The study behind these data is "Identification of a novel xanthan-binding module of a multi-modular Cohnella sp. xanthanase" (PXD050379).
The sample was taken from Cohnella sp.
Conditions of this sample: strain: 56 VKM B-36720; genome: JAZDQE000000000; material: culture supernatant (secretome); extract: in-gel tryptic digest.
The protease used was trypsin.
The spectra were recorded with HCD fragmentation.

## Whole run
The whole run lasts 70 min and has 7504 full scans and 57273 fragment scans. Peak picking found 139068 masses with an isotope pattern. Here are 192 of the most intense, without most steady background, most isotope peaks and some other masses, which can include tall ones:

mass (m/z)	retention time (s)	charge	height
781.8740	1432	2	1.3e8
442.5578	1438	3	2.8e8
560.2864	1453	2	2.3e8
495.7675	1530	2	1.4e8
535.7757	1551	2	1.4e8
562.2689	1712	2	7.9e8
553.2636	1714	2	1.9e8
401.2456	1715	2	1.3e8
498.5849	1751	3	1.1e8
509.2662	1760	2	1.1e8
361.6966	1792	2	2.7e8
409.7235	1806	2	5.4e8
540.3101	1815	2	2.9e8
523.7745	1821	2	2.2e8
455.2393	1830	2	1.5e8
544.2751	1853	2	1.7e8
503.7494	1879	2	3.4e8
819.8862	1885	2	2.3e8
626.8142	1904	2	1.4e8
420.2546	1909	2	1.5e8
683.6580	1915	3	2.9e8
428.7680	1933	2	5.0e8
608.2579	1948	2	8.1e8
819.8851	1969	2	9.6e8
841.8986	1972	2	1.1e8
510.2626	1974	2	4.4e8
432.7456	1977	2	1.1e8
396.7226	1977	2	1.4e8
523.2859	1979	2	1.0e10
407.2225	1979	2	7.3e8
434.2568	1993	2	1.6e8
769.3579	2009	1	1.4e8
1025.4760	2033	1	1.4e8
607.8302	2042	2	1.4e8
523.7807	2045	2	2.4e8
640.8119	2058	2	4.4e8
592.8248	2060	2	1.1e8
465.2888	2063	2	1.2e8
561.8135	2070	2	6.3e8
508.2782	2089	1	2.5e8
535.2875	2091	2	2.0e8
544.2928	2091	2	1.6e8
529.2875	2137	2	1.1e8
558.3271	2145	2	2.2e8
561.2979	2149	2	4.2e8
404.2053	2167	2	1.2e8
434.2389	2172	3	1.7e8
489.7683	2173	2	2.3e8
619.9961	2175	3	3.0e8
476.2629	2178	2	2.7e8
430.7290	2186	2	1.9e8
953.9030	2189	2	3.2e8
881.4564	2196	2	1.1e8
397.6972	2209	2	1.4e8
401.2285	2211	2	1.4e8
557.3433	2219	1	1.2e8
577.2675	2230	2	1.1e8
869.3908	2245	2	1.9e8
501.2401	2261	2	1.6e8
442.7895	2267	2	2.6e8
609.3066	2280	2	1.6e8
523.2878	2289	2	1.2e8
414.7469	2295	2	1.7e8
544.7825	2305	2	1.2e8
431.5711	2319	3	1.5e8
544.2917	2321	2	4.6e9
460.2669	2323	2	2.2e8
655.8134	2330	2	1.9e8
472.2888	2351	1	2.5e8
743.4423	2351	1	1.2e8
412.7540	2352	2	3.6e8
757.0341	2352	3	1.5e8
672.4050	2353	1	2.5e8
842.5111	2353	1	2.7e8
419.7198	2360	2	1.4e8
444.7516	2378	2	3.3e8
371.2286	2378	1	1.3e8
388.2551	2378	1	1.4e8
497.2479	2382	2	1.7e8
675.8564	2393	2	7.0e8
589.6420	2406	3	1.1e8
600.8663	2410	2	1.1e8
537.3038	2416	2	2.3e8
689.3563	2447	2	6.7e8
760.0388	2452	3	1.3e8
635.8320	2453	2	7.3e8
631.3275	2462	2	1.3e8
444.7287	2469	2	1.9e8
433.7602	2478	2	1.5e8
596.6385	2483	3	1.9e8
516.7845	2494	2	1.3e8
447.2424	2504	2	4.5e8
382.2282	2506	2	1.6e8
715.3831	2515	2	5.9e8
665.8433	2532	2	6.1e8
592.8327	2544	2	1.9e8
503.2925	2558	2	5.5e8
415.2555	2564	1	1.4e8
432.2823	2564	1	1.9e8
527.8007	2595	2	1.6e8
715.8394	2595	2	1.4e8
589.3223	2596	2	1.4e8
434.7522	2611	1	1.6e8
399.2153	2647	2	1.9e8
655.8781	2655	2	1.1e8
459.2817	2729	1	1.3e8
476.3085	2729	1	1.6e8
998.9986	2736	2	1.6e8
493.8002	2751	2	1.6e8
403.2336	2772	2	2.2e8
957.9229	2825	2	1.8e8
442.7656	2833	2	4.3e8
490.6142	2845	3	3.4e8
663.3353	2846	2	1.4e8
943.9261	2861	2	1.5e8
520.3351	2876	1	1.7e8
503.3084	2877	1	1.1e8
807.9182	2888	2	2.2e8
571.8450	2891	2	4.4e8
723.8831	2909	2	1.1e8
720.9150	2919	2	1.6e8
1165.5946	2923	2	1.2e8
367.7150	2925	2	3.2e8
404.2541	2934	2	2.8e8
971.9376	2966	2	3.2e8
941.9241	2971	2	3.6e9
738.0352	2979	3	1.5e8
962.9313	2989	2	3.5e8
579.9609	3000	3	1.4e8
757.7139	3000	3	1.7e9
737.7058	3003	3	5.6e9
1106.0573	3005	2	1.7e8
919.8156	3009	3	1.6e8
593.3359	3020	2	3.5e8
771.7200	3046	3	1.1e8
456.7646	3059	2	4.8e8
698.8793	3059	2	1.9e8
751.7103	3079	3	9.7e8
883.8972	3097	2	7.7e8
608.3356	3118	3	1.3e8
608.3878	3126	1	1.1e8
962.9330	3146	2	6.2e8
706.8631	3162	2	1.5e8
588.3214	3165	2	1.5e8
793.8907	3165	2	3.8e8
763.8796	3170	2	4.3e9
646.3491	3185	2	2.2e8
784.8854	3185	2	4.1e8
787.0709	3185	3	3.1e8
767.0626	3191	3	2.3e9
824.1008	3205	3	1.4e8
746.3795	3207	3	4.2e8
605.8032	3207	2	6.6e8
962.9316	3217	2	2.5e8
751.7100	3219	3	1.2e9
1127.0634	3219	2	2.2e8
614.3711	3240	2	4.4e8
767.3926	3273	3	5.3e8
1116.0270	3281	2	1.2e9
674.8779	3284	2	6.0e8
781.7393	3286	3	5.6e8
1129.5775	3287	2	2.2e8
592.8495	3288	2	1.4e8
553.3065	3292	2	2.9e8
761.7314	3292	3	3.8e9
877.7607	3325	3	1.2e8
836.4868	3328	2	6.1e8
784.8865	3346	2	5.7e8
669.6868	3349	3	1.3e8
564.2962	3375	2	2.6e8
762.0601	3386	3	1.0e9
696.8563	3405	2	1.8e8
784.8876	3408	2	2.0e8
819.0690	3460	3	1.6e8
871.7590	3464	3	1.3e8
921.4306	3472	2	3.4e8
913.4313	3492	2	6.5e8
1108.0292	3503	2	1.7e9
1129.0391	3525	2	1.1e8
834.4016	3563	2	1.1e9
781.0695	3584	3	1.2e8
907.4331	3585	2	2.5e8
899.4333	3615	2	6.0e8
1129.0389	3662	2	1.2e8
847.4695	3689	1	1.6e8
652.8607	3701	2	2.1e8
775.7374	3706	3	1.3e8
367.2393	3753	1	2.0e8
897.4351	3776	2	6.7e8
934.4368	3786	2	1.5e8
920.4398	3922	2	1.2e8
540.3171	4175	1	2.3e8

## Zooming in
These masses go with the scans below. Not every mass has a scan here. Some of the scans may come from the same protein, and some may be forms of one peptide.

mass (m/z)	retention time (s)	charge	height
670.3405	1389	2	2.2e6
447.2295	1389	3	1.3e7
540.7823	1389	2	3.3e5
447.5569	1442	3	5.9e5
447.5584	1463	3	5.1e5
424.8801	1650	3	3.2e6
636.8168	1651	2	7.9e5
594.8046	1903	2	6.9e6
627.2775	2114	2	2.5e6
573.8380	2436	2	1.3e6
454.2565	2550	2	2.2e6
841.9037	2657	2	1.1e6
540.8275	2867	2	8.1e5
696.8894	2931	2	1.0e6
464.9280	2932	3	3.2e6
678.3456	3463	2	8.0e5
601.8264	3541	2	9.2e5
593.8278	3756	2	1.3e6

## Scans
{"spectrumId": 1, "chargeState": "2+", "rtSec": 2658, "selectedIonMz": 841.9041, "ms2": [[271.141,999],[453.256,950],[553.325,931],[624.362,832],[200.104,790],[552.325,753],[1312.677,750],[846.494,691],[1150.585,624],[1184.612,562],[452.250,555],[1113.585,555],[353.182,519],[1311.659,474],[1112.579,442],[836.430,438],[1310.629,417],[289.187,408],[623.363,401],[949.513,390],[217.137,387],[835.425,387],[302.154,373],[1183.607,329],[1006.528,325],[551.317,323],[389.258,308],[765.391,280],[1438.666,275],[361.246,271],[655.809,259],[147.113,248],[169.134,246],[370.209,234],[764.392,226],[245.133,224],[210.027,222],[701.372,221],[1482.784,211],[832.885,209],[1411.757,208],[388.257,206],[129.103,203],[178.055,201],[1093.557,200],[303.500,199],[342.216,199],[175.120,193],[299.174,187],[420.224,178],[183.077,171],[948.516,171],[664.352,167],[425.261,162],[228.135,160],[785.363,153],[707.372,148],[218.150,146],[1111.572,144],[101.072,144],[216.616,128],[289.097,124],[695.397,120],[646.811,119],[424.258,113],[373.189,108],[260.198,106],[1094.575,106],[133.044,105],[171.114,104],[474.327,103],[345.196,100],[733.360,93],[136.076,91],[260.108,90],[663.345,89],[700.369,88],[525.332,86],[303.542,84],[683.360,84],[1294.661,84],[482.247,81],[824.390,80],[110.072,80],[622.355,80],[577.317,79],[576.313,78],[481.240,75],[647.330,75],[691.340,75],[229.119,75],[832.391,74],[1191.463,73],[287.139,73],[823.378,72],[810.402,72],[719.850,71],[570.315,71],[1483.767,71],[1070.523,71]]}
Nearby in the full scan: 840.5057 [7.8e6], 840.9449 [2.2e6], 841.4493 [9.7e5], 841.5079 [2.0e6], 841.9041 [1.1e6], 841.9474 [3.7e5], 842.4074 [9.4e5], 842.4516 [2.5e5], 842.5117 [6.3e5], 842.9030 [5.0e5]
Ion assignments:
y(8)	846.494
y(11)	1150.585
y(12)	1310.629
a(2)	217.137
b(3)	302.154
y(9)	1006.528
y(14)	1438.666
y(3)	361.246
y(12)²⁺	655.809
y(1)	147.113
b(2)	245.133
p-H2O²⁺	832.885
y(1)-H2O	129.103
y(10)	1093.557
y(15)²⁺	785.363
internal GAC(cam)	289.097
y(12)-H2O²⁺	646.811
b(4)	373.189
y(2)	260.198
imm C(cam)	133.044
y(4)	474.327
a(4)	345.196
internal MGA	260.108
y(13)²⁺	691.340
b(12)-H2O	1191.463
y(14)²⁺	719.850
Interpretation: LMGAC(cam)GSC(cam)PSSTITLK - 0.99
Protein: NifU family protein (KB449_04830, A0ABT6TBQ6, Cohnella hashimotonis)

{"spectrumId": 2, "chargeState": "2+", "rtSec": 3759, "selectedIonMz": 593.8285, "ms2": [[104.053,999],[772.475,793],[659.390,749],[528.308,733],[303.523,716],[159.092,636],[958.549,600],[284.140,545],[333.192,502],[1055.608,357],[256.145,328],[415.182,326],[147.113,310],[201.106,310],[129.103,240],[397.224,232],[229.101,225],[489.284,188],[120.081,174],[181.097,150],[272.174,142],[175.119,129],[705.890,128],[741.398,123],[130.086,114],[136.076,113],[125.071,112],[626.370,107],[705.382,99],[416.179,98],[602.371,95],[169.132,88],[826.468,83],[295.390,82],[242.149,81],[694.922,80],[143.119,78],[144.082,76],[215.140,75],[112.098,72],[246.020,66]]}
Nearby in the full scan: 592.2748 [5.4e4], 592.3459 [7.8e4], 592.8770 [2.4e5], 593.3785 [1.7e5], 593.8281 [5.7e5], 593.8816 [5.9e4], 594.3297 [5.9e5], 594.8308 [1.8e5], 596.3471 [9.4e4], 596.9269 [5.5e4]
Ion assignments:
imm M	104.053
y(7)	772.475
y(6)	659.390
y(9)²⁺	528.308
imm W	159.092
y(8)	958.549
internal PW	284.140
y(2)	333.192
y(9)	1055.608
internal PW-CO	256.145
b(3)	415.182
y(1)	147.113
a(2)	201.106
y(1)-H2O	129.103
internal PWL	397.224
b(2)	229.101
y(4)	489.284
y(1)-NH3	130.086
y(5)	602.371
Interpretation: MPWLGLGVWK - 0.99
Protein: Aldo/keto reductase (KB449_10050, A0ABT6TF31, Cohnella hashimotonis)

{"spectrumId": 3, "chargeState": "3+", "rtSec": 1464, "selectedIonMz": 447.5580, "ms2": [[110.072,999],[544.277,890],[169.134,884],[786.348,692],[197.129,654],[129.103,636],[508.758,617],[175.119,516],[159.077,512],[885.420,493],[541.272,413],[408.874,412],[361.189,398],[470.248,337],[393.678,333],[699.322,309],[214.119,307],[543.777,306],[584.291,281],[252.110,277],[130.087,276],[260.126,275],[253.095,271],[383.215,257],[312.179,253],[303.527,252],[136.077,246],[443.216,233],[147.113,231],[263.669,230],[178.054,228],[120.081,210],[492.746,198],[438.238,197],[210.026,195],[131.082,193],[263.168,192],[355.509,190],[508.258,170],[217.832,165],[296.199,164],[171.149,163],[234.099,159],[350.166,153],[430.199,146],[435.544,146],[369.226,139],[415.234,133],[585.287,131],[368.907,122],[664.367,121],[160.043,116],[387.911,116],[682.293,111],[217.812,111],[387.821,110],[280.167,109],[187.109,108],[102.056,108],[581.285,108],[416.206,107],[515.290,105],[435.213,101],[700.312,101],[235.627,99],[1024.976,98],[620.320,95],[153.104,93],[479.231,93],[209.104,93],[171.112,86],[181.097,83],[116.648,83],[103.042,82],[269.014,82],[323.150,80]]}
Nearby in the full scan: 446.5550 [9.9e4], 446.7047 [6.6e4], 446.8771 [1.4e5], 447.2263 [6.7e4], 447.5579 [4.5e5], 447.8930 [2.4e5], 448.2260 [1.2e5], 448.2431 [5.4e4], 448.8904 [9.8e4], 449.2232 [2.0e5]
Ion assignments:
imm H	110.072
y(7)	786.348
y(1)	175.119
b(2)	159.077
y(8)	885.420
y(10)²⁺	541.272
y(4)	470.248
y(7)²⁺	393.678
y(6)	699.322
y(5)	584.291
b(3)	260.126
y(3)	383.215
y(2)	312.179
y(8)²⁺	443.216
y(9)²⁺	492.746
b(5)-H2O	438.238
a(2)	131.082
internal PVV	296.199
y(6)²⁺	350.166
y(6)-NH3	682.293
y(4)²⁺	235.627
y(12)²⁺	620.320
Interpretation: TGTPVVSN(deam)NSAHR - 0.75; or TGTPVVSNN(deam)SAHR - 0.20
Localization is not certain.
Protein: Aspartate-semialdehyde dehydrogenase (DFP98_1311, A0A3D9ICY8, Cohnella phaseoli)

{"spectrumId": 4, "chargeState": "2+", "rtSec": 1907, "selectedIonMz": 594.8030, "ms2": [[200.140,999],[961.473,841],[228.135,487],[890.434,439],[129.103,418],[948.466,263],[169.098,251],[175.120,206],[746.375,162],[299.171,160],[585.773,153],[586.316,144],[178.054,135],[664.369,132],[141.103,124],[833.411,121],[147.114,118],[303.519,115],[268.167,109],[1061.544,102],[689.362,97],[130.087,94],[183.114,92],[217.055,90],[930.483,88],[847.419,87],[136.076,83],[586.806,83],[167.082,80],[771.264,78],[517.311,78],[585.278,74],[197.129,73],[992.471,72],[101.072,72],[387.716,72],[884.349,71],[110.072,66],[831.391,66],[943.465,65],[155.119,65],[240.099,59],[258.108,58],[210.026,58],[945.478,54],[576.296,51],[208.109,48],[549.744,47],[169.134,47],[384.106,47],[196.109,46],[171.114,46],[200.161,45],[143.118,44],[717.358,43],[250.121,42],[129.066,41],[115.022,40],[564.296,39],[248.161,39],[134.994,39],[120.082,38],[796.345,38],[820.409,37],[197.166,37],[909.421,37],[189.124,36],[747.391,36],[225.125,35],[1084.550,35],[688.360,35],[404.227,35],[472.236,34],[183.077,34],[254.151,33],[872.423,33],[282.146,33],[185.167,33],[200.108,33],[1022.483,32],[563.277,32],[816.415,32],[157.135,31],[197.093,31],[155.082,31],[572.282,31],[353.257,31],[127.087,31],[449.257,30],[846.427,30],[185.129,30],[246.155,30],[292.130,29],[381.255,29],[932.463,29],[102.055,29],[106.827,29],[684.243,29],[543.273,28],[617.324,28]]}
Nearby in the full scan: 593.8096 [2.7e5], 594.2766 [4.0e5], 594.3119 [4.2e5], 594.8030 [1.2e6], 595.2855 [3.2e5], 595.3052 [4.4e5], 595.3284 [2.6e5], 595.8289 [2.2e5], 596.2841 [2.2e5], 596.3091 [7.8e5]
Ion assignments:
a(2)	200.140
y(10)	961.473
b(2)	228.135
y(9)	890.434
y(1)	175.120
y(7)	746.375
b(3)	299.171
y(8)	833.411
y(6)	689.362
y(4)	517.311
imm Q	101.072
y(10)-H2O	943.465
internal AG	129.066
y(3)	404.227
y(10)-H2O²⁺	472.236
y(9)-H2O	872.423
b(3)-NH3	282.146
internal IA-CO	157.135
internal IA	185.129
Interpretation: NIAGSGGDLTQR - 0.99
Protein: Methyl-accepting chemotaxis protein (KB449_04490, A0ABT6TBR0, Cohnella hashimotonis)

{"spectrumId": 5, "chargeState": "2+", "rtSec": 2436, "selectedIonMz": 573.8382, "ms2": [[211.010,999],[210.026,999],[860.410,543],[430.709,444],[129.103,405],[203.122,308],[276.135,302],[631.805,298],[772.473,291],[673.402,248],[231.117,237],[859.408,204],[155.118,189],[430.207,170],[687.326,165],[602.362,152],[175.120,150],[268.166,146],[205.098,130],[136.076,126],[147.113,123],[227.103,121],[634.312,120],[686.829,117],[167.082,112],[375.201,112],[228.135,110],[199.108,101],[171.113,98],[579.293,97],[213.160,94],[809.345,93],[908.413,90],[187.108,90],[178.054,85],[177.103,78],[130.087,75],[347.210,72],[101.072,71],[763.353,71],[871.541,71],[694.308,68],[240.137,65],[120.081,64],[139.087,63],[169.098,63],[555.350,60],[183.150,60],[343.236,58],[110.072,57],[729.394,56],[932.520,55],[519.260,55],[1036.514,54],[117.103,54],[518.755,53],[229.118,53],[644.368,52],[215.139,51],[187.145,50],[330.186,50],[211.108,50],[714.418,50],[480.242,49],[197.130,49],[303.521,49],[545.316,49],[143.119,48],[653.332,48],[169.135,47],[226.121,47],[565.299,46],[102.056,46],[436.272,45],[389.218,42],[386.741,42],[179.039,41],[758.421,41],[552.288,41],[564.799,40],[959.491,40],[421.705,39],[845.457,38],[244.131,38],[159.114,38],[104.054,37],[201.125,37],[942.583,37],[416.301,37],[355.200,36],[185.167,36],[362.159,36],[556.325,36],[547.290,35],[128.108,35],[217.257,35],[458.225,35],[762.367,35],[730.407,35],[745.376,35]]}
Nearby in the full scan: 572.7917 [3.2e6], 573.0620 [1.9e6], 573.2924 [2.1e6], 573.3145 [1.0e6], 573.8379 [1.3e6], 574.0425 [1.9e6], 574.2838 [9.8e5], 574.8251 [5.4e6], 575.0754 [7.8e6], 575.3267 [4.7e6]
Ion assignments:
y(1)-H2O	129.103
b(3)	276.135
y(7)	772.473
y(6)	673.402
y(5)	602.362
b(2)	205.098
y(1)	147.113
b(4)	375.201
a(2)	177.103
y(1)-NH3	130.087
a(4)	347.210
y(8)	871.541
imm F	120.081
b(6)	545.316
imm E	102.056
y(8)²⁺	436.272
y(7)²⁺	386.741
y(9)	942.583
y(3)	416.301
Interpretation: GFAVVAGEIRK - 0.99
Protein: Methyl-accepting chemotaxis protein (KB449_04490, A0ABT6TBR0, Cohnella hashimotonis)
Another precursor seems to contribute: VMVQPEKVDDGEAFR [z=3] - y(1) 175.120, b(2) 231.117, b(3) 330.186, y(5) 579.293, y(7) 809.345, y(8) 908.413, y(9) 1036.514

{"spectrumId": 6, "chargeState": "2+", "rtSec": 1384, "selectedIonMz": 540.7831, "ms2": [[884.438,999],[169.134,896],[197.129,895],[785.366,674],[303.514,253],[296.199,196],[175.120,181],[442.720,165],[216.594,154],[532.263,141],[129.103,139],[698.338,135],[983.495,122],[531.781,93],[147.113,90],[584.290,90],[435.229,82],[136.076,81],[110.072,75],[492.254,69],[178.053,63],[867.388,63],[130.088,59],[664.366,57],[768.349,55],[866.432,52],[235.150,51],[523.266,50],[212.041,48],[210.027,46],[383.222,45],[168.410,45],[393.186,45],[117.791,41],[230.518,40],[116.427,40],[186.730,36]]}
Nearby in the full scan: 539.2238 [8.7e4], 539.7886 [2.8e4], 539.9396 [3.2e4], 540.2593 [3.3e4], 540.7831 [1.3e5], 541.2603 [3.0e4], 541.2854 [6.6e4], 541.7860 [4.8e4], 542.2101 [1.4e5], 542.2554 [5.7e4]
Ion assignments:
y(8)	884.438
a(2)	169.134
b(2)	197.129
y(7)	785.366
b(3)	296.199
y(1)	175.120
y(8)²⁺	442.720
p-NH3²⁺	532.263
b(7)	698.338
y(9)	983.495
p-H2O²⁺	531.781
y(5)	584.290
imm H	110.072
y(9)²⁺	492.254
y(7)-NH3	768.349
y(8)-H2O	866.432
b(4)	383.222
y(7)²⁺	393.186
Interpretation: PVVSNNSAHR - 0.99
Protein: Aspartate-semialdehyde dehydrogenase (DFP98_1311, A0A3D9ICY8, Cohnella phaseoli)

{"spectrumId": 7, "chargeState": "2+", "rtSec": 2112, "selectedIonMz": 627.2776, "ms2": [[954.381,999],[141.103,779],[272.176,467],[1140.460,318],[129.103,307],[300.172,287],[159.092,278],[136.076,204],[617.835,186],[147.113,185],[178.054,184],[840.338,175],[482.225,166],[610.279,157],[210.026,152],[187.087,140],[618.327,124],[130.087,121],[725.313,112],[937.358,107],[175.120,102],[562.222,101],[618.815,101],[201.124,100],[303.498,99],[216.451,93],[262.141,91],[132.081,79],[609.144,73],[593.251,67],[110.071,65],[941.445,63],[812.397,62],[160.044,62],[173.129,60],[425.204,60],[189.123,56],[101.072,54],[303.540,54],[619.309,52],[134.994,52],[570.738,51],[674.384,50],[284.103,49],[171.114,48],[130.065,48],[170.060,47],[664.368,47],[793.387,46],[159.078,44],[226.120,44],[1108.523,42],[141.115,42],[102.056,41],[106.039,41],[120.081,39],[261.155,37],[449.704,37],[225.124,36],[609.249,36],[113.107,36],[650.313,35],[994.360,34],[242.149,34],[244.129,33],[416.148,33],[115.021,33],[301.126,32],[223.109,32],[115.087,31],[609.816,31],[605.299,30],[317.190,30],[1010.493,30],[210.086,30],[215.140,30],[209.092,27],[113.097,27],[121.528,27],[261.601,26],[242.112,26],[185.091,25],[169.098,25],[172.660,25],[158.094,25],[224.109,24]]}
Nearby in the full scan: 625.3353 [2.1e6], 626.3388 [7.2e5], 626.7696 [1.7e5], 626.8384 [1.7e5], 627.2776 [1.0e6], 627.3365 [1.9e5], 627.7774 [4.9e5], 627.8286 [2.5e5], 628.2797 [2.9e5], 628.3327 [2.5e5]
Ion assignments:
y(8)	954.381
a(2)	272.176
y(9)	1140.460
y(1)-H2O	129.103
b(2)	300.172
imm W	159.092
imm Y	136.076
y(1)	147.113
y(7)	840.338
y(4)	482.225
y(5)	610.279
y(1)-NH3	130.087
y(6)	725.313
y(8)-NH3	937.358
y(9)-NH3²⁺	562.222
y(2)	262.141
y(3)	425.204
imm Q	101.072
y(9)²⁺	570.738
y(2)-H2O	244.129
Interpretation: IWNDDQGYDK - 0.99
Protein: Aldo/keto reductase (KB449_10050, A0ABT6TF31, Cohnella hashimotonis)

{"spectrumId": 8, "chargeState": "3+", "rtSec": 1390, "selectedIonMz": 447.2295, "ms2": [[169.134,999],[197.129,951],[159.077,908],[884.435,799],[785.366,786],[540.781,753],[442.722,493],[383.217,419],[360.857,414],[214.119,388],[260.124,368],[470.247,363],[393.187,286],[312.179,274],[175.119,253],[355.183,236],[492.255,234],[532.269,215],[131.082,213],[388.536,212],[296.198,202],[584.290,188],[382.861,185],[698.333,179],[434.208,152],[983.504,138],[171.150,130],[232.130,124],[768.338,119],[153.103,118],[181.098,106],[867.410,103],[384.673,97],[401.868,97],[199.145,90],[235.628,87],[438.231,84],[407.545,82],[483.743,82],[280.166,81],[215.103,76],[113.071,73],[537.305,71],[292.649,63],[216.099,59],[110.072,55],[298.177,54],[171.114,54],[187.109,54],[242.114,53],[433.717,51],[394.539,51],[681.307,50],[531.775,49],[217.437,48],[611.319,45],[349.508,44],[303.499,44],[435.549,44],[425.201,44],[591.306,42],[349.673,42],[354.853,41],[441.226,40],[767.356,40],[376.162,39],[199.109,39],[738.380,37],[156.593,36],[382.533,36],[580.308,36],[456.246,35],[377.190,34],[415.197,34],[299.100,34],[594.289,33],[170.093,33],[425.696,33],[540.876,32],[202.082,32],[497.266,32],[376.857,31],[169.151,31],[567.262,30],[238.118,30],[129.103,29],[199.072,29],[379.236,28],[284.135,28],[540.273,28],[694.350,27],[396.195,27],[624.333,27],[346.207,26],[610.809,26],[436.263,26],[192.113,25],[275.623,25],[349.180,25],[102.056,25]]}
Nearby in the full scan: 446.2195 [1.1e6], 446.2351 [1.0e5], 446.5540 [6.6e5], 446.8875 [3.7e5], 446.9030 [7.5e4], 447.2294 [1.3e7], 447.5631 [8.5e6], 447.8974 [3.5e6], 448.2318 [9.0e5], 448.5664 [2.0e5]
Compared with scan 6, this peptide measures about 259.12 Da heavier. The two peak together, so the shorter may have broken off the longer in the ion source. Recurring here: scan 6's y(1), y(5), y(7), y(7)²⁺, y(8), y(8)²⁺, y(9) and y(9)²⁺. Shifted by that mass: scan 6's b(2) to 456.246 (b(5) here).
Ion assignments:
internal PV-CO	169.134
internal PV	197.129
b(2)	159.077
y(8)	884.435
y(7)	785.366
y(10)²⁺	540.781
y(8)²⁺	442.722
y(3)	383.217
y(10)³⁺	360.857
b(3)	260.124
y(4)	470.247
y(7)²⁺	393.187
y(2)	312.179
y(1)	175.119
y(9)²⁺	492.255
y(10)-NH3²⁺	532.269
a(2)	131.082
internal PVV	296.198
y(5)	584.290
y(6)	698.333
y(8)-NH3²⁺	434.208
y(9)	983.504
internal VV-CO	171.150
a(3)	232.130
y(7)-NH3	768.338
internal TP-H2O	181.098
y(8)-NH3	867.410
y(7)-NH3²⁺	384.673
internal VV	199.145
y(4)²⁺	235.628
b(5)-H2O	438.231
y(9)-NH3²⁺	483.743
internal TPV-H2O	280.166
b(6)-H2O	537.305
y(5)²⁺	292.649
imm H	110.072
internal TPV	298.177
internal TP-CO	171.114
internal VS	187.109
b(3)-H2O	242.114
y(8)-H2O²⁺	433.717
y(11)³⁺	394.539
y(6)-NH3	681.307
y(10)-H2O²⁺	531.775
internal PVVSNN	611.319
y(11)²⁺	591.306
y(6)²⁺	349.673
p-H2O³⁺	441.226
y(7)-H2O	767.356
internal TP	199.109
b(8)-H2O	738.380
y(2)²⁺	156.593
b(5)	456.246
internal VSNN	415.197
internal SN	202.082
y(5)-NH3	567.262
y(5)-NH3²⁺	284.135
b(7)-H2O	624.333
y(12)-H2O²⁺	610.809
y(3)²⁺	192.113
Interpretation: TGTPVVSNNSAHR - 0.99
Protein: Aspartate-semialdehyde dehydrogenase (DFP98_1311, A0A3D9ICY8, Cohnella phaseoli)

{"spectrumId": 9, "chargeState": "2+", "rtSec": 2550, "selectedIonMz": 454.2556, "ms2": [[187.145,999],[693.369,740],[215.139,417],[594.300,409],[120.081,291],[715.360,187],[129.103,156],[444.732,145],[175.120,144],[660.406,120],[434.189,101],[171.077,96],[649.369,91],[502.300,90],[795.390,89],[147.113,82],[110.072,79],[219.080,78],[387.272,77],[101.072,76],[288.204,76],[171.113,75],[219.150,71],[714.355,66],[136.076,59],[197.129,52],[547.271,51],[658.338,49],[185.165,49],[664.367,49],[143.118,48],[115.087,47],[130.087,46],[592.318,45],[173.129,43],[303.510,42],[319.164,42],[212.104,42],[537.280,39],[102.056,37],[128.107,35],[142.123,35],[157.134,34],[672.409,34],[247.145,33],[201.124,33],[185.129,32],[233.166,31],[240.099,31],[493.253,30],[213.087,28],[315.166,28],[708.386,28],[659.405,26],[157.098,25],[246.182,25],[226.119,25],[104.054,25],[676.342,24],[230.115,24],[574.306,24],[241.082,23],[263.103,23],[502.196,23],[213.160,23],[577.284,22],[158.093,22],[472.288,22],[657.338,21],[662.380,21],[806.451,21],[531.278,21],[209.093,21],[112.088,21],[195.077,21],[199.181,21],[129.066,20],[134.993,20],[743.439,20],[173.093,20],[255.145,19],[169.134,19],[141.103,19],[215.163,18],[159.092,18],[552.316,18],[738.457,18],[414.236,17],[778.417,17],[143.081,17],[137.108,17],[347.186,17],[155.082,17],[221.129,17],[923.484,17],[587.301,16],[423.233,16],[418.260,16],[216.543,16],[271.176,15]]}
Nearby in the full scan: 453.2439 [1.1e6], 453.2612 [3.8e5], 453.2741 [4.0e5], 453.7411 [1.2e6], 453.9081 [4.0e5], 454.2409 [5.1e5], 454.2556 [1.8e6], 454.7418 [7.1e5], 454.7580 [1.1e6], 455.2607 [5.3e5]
Ion assignments:
a(2)	187.145
y(6)	693.369
b(2)	215.139
y(5)	594.300
imm F	120.081
internal VG-CO	129.103
b(2)-H2O	197.129
internal LV-CO	185.165
y(4)	537.280
y(1)-H2O	102.056
internal VG	157.098
y(6)-NH3	676.342
internal LV	213.160
y(5)-NH3	577.284
y(7)	806.451
imm R-NH3	112.088
y(6)²⁺	347.186
y(3)	423.233
Interpretation: TLVGNFRT - 0.75; or something else - 0.25
Protein: Methyl-accepting chemotaxis protein (KB449_04490, A0ABT6TBR0, Cohnella hashimotonis), if the peptide is right

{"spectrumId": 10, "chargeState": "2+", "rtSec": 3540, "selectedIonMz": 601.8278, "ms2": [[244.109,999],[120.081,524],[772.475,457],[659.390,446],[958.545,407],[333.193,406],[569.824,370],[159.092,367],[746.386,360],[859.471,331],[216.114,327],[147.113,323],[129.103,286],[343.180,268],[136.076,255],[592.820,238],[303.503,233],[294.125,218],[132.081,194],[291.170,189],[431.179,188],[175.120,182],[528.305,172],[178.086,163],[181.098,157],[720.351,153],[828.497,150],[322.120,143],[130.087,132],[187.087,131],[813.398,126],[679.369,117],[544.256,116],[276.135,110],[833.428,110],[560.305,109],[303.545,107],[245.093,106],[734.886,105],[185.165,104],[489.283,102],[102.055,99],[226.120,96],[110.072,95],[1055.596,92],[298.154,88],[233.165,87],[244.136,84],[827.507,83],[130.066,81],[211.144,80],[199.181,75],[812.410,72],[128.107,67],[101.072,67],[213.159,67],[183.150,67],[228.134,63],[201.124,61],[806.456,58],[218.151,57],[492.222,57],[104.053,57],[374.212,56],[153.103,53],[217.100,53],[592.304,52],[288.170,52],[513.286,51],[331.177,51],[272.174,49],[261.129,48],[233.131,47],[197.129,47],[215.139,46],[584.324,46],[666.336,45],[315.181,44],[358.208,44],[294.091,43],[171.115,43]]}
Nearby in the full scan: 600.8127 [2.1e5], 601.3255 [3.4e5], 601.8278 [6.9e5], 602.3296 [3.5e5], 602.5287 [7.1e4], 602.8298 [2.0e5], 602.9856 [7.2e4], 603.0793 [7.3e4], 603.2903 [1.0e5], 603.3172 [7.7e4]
Relative to scan 2, this peptide measures about 16.00 Da heavier. Recurring here: that scan's y(1), y(2), y(4), y(6), y(7), y(8), y(9) and y(9)²⁺. Moved by the same mass: that scan's b(2) to 245.093, b(3) to 431.179.
Ion assignments:
y(7)	772.475
y(6)	659.390
y(8)	958.545
y(2)	333.193
p-CH4SO²⁺	569.824
imm W	159.092
y(1)	147.113
y(1)-H2O	129.103
internal GVW	343.180
p-H2O²⁺	592.820
b(3)	431.179
y(9)²⁺	528.305
b(2)-CH4SO	181.098
y(1)-NH3	130.087
b(4)	544.256
b(2)	245.093
y(4)	489.283
y(9)	1055.596
internal GLG	228.134
b(8)-CH4SO	806.456
imm M	104.053
a(2)	217.100
y(2)-H2O	315.181
Interpretation: M(ox)PWLGLGVWK - 0.99
Protein: Aldo/keto reductase (KB449_10050, A0ABT6TF31, Cohnella hashimotonis)

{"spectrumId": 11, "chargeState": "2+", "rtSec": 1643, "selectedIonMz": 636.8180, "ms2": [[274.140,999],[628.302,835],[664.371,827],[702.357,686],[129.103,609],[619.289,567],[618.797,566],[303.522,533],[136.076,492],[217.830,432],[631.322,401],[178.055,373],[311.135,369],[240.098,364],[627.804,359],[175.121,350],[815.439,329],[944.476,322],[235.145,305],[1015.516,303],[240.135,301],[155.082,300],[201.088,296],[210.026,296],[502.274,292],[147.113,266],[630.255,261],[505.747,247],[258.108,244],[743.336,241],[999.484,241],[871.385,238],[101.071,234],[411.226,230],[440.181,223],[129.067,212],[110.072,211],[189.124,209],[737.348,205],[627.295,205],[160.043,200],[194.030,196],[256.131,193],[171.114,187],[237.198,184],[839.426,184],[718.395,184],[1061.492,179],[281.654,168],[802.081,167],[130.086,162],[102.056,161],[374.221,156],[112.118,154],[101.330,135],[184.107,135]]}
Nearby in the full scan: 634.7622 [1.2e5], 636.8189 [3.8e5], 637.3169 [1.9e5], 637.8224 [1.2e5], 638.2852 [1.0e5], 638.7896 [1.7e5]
Ion assignments:
p-NH3²⁺	628.302
y(6)	702.357
y(5)	631.322
b(3)-H2O	311.135
b(2)-H2O	240.098
p-H2O²⁺	627.804
y(1)	175.121
y(7)	815.439
y(8)	944.476
y(9)	1015.516
y(4)	502.274
b(2)	258.108
imm Q	101.071
b(4)-H2O	440.181
a(1)	102.056
y(3)	374.221
Interpretation: EQAELAEQQAR - 0.99
Protein: Sporulation membrane protein YtrI C-terminal domain-containing protein (KB449_06330, A0ABT6TCL1, Cohnella hashimotonis)

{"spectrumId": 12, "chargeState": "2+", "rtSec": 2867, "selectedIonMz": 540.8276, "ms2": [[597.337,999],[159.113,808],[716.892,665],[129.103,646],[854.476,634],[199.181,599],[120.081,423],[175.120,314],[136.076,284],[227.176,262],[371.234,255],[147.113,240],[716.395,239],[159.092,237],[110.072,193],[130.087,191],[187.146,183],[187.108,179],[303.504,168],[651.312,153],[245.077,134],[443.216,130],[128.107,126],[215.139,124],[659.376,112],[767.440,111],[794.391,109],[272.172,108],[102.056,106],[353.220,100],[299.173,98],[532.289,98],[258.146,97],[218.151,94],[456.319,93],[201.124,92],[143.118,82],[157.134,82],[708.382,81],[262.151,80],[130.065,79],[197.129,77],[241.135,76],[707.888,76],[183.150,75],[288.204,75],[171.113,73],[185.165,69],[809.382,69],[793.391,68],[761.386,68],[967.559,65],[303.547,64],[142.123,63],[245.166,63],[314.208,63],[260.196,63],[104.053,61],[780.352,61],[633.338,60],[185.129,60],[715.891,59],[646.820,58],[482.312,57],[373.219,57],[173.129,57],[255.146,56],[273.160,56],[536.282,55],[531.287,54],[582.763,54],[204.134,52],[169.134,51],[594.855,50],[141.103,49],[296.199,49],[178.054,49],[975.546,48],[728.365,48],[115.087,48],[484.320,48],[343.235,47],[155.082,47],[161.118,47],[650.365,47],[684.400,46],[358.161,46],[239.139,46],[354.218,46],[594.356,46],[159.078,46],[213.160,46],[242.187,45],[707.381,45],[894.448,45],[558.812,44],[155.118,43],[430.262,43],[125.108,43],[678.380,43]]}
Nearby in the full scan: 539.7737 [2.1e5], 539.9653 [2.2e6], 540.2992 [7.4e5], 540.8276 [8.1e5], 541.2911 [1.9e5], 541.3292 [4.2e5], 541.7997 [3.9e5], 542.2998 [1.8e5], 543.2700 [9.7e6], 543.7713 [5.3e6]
Ion assignments:
y(5)	597.337
y(8)	854.476
a(2)	199.181
y(1)	175.120
b(2)	227.176
b(4)	371.234
y(7)	767.440
imm E	102.056
b(4)-H2O	353.220
y(5)²⁺	299.173
internal LSG	258.146
a(5)	456.319
y(9)	967.559
b(3)	314.208
b(3)-H2O	296.199
b(5)	484.320
a(4)	343.235
y(3)-NH3	354.218
Interpretation: LLSGIPEPVR - 0.99
Protein: Helix-turn-helix domain-containing protein (KB449_28090, A0ABT6TPR5, Cohnella hashimotonis)

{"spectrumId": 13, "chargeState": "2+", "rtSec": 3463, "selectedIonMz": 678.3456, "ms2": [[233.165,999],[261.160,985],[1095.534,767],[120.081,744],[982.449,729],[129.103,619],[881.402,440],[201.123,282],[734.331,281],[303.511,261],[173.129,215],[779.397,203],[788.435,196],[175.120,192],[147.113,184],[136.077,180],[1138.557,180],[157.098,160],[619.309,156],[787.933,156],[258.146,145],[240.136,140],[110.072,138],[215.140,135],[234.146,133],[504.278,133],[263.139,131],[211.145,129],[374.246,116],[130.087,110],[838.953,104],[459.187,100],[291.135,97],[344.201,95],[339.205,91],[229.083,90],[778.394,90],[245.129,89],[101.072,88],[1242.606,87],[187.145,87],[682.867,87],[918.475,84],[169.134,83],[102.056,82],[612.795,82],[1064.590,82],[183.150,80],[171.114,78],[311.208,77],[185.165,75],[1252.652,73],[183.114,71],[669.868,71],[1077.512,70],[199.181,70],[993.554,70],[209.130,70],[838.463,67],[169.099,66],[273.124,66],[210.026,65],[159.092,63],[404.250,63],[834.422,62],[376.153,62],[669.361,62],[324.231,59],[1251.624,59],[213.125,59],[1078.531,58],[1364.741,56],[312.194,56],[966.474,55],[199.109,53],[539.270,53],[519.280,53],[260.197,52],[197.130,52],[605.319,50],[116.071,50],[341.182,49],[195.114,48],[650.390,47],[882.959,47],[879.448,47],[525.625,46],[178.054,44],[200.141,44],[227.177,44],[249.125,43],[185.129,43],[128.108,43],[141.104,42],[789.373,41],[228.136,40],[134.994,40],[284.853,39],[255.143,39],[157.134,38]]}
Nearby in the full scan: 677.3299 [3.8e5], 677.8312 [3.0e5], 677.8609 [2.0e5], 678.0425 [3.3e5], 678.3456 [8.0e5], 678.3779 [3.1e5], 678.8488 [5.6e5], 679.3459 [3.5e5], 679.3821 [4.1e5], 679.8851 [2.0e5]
Ion assignments:
a(2)	233.165
b(2)	261.160
y(9)	1095.534
imm F	120.081
y(8)	982.449
y(7)	881.402
internal LS	201.123
y(6)	734.331
internal LS-CO	173.129
y(1)	175.120
y(5)	619.309
internal LT	215.140
y(4)	504.278
b(3)	374.246
y(10)	1242.606
internal LT-CO	187.145
imm E	102.056
y(10)-H2O²⁺	612.795
internal LS-H2O	183.114
y(9)-H2O	1077.512
y(9)-H2O²⁺	539.270
internal LT-H2O	197.130
internal TF	249.125
Interpretation: IFLTFDDLSER - 0.99
Protein: Genetic competence negative regulator (KB449_10785, A0ABT6TF36, Cohnella hashimotonis)

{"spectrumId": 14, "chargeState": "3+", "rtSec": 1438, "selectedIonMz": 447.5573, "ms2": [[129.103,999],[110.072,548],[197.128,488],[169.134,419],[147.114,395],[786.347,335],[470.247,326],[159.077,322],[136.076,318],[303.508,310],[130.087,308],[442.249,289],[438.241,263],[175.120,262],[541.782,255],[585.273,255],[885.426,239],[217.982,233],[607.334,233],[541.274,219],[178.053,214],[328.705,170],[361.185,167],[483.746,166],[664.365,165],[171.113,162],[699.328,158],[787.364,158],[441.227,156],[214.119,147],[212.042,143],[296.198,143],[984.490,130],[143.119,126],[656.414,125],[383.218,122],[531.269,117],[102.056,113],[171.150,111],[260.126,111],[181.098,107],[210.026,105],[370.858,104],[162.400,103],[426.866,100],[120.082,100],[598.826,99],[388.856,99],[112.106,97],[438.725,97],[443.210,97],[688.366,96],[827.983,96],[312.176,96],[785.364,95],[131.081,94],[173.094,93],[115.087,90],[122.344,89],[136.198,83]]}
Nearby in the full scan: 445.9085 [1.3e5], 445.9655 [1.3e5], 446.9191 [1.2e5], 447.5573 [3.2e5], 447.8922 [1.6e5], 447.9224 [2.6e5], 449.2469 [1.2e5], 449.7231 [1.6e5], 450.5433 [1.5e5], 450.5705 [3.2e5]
Against scan 8, the neutral mass is about 0.98 Da heavier. Recurring here: scan 8's b(2), b(3), y(1), y(2), y(3) and y(4). Shifted by that mass, divided by the ion's charge: that scan's y(5) to 585.273, y(6) to 699.328, y(7) to 786.347, y(8) to 885.426, y(8)²⁺ to 443.210.
Ion assignments:
imm H	110.072
y(7)	786.347
y(4)	470.247
b(2)	159.077
b(5)-H2O	438.241
y(1)	175.120
y(5)	585.273
y(8)	885.426
y(10)²⁺	541.274
y(10)³⁺	361.185
y(9)-H2O²⁺	483.746
y(6)	699.328
internal PVV	296.198
y(9)	984.490
y(3)	383.218
b(3)	260.126
y(8)²⁺	443.210
y(2)	312.176
a(2)	131.081
Interpretation: TGTPVVSNN(deam)SAHR - 0.95; or TGTPVVSN(deam)NSAHR - 0.05
Localization is not certain.
Protein: Aspartate-semialdehyde dehydrogenase (DFP98_1311, A0A3D9ICY8, Cohnella phaseoli)

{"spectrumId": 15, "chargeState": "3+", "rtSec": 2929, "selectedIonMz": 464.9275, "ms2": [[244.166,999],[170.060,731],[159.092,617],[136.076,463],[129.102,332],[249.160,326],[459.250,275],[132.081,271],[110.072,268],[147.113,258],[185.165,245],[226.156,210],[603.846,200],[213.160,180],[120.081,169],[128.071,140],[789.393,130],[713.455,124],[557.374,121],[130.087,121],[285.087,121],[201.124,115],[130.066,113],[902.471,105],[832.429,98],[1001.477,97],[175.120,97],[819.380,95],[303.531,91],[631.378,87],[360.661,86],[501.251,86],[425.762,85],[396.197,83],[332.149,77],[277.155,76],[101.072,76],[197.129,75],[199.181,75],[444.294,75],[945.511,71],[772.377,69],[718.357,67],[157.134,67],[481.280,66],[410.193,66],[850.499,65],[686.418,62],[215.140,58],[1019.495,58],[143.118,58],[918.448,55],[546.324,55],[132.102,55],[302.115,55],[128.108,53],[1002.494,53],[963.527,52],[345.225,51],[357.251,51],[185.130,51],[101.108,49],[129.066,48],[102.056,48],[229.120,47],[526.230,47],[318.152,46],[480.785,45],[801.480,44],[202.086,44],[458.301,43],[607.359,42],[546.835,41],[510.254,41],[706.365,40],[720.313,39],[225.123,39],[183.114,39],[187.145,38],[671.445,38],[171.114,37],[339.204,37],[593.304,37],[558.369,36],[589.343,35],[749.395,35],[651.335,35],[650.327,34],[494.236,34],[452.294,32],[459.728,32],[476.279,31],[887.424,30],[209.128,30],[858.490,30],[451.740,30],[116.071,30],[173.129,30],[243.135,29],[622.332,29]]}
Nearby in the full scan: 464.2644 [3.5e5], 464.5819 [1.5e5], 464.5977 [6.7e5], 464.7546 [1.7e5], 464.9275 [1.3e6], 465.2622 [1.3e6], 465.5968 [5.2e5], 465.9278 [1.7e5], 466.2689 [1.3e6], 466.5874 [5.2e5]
Ion assignments:
y(2)	244.166
imm W	159.092
y(1)-H2O	129.102
p-NH3³⁺	459.250
imm H	110.072
y(1)	147.113
y(2)-H2O	226.156
y(11)²⁺	603.846
y(7)	713.455
y(5)	557.374
y(1)-NH3	130.087
b(7)-NH3	819.380
b(6)-NH3²⁺	360.661
y(8)²⁺	425.762
b(5)-NH3²⁺	332.149
imm Q	101.072
y(9)-NH3²⁺	481.280
b(7)-NH3²⁺	410.193
b(9)-NH3	1019.495
b(8)-NH3	918.448
y(10)²⁺	546.324
b(2)	302.115
y(3)	357.251
imm K	101.108
b(4)-NH3	526.230
y(9)-H2O²⁺	480.785
y(4)	458.301
b(9)-NH3²⁺	510.254
b(6)-NH3	720.313
internal DIQH	494.236
b(8)-NH3²⁺	459.728
Interpretation: WDIQHGVVTIPK - 0.99
Protein: Aldo/keto reductase (KB449_10050, A0ABT6TF31, Cohnella hashimotonis)

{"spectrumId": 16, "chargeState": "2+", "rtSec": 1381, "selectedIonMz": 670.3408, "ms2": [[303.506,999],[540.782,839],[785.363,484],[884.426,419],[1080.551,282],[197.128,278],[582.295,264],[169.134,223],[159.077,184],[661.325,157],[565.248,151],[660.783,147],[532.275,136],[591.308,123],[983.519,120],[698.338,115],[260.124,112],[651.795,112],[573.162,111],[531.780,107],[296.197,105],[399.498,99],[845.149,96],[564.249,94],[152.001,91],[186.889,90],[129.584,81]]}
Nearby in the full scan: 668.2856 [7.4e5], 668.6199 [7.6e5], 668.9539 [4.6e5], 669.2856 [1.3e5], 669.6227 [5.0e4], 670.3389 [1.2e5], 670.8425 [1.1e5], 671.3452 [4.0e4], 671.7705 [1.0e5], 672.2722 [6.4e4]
The same neutral mass as scan 8, at another charge and at about the same time. Recurring here: that scan's b(2), b(3), y(6), y(7), y(8), y(9), y(10)²⁺ and y(11)²⁺.
Ion assignments:
y(10)²⁺	540.782
y(7)	785.363
y(8)	884.426
y(10)	1080.551
internal PV	197.128
y(11)-H2O²⁺	582.295
internal PV-CO	169.134
b(2)	159.077
p-H2O²⁺	661.325
y(10)-NH3²⁺	532.275
y(11)²⁺	591.308
y(9)	983.519
y(6)	698.338
b(3)	260.124
y(10)-H2O²⁺	531.780
internal PVV	296.197
Interpretation: TGTPVVSNNSAHR - 0.99
Protein: Aspartate-semialdehyde dehydrogenase (DFP98_1311, A0A3D9ICY8, Cohnella phaseoli)

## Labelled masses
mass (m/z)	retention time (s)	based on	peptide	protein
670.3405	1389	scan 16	TGTPVVSNNSAHR	Aspartate-semialdehyde dehydrogenase (A0A3D9ICY8)
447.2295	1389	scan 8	TGTPVVSNNSAHR	Aspartate-semialdehyde dehydrogenase (A0A3D9ICY8)
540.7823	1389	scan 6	PVVSNNSAHR	Aspartate-semialdehyde dehydrogenase (A0A3D9ICY8)
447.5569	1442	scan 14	TGTPVVSNN(deam)SAHR (site uncertain)	Aspartate-semialdehyde dehydrogenase (A0A3D9ICY8)
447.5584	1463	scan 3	TGTPVVSN(deam)NSAHR (site uncertain)	Aspartate-semialdehyde dehydrogenase (A0A3D9ICY8)
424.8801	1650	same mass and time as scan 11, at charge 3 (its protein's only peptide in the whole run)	EQAELAEQQAR	Sporulation membrane protein YtrI C-terminal domain-containing protein (A0ABT6TCL1) (rests on one peptide)
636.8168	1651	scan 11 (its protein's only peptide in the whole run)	EQAELAEQQAR	Sporulation membrane protein YtrI C-terminal domain-containing protein (A0ABT6TCL1) (rests on one peptide)
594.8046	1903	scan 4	NIAGSGGDLTQR	Methyl-accepting chemotaxis protein (A0ABT6TBR0)
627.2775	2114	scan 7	IWNDDQGYDK	Aldo/keto reductase (A0ABT6TF31)
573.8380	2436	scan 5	GFAVVAGEIRK	Methyl-accepting chemotaxis protein (A0ABT6TBR0)
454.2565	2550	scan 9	TLVGNFRT (uncertain)	Methyl-accepting chemotaxis protein (A0ABT6TBR0), if the peptide is right
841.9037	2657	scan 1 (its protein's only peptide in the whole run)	LMGAC(cam)GSC(cam)PSSTITLK	NifU family protein (A0ABT6TBQ6) (rests on one peptide)
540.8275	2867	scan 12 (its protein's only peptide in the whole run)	LLSGIPEPVR	Helix-turn-helix domain-containing protein (A0ABT6TPR5) (rests on one peptide)
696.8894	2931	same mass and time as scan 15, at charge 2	WDIQHGVVTIPK	Aldo/keto reductase (A0ABT6TF31)
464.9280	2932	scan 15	WDIQHGVVTIPK	Aldo/keto reductase (A0ABT6TF31)
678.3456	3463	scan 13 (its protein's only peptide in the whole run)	IFLTFDDLSER	Genetic competence negative regulator (A0ABT6TF36) (rests on one peptide)
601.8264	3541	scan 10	M(ox)PWLGLGVWK	Aldo/keto reductase (A0ABT6TF31)
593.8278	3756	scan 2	MPWLGLGVWK	Aldo/keto reductase (A0ABT6TF31)

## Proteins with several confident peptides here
- Scans 2, 7, 10 and 15: 3 peptides of Aldo/keto reductase (KB449_10050, A0ABT6TF31, Cohnella hashimotonis). These scans cover residues 17-26, 80-89 and 220-231 of its 275 residues.
- Scans 3, 6, 8, 14 and 16: 2 peptides of Aspartate-semialdehyde dehydrogenase (DFP98_1311, A0A3D9ICY8, Cohnella phaseoli). These scans cover residues 92-104 of its 347 residues.
- Scans 4 and 5: 2 peptides of Methyl-accepting chemotaxis protein (KB449_04490, A0ABT6TBR0, Cohnella hashimotonis). These scans cover residues 81-92 and 275-285 of its 425 residues. Scan 9 may belong here too.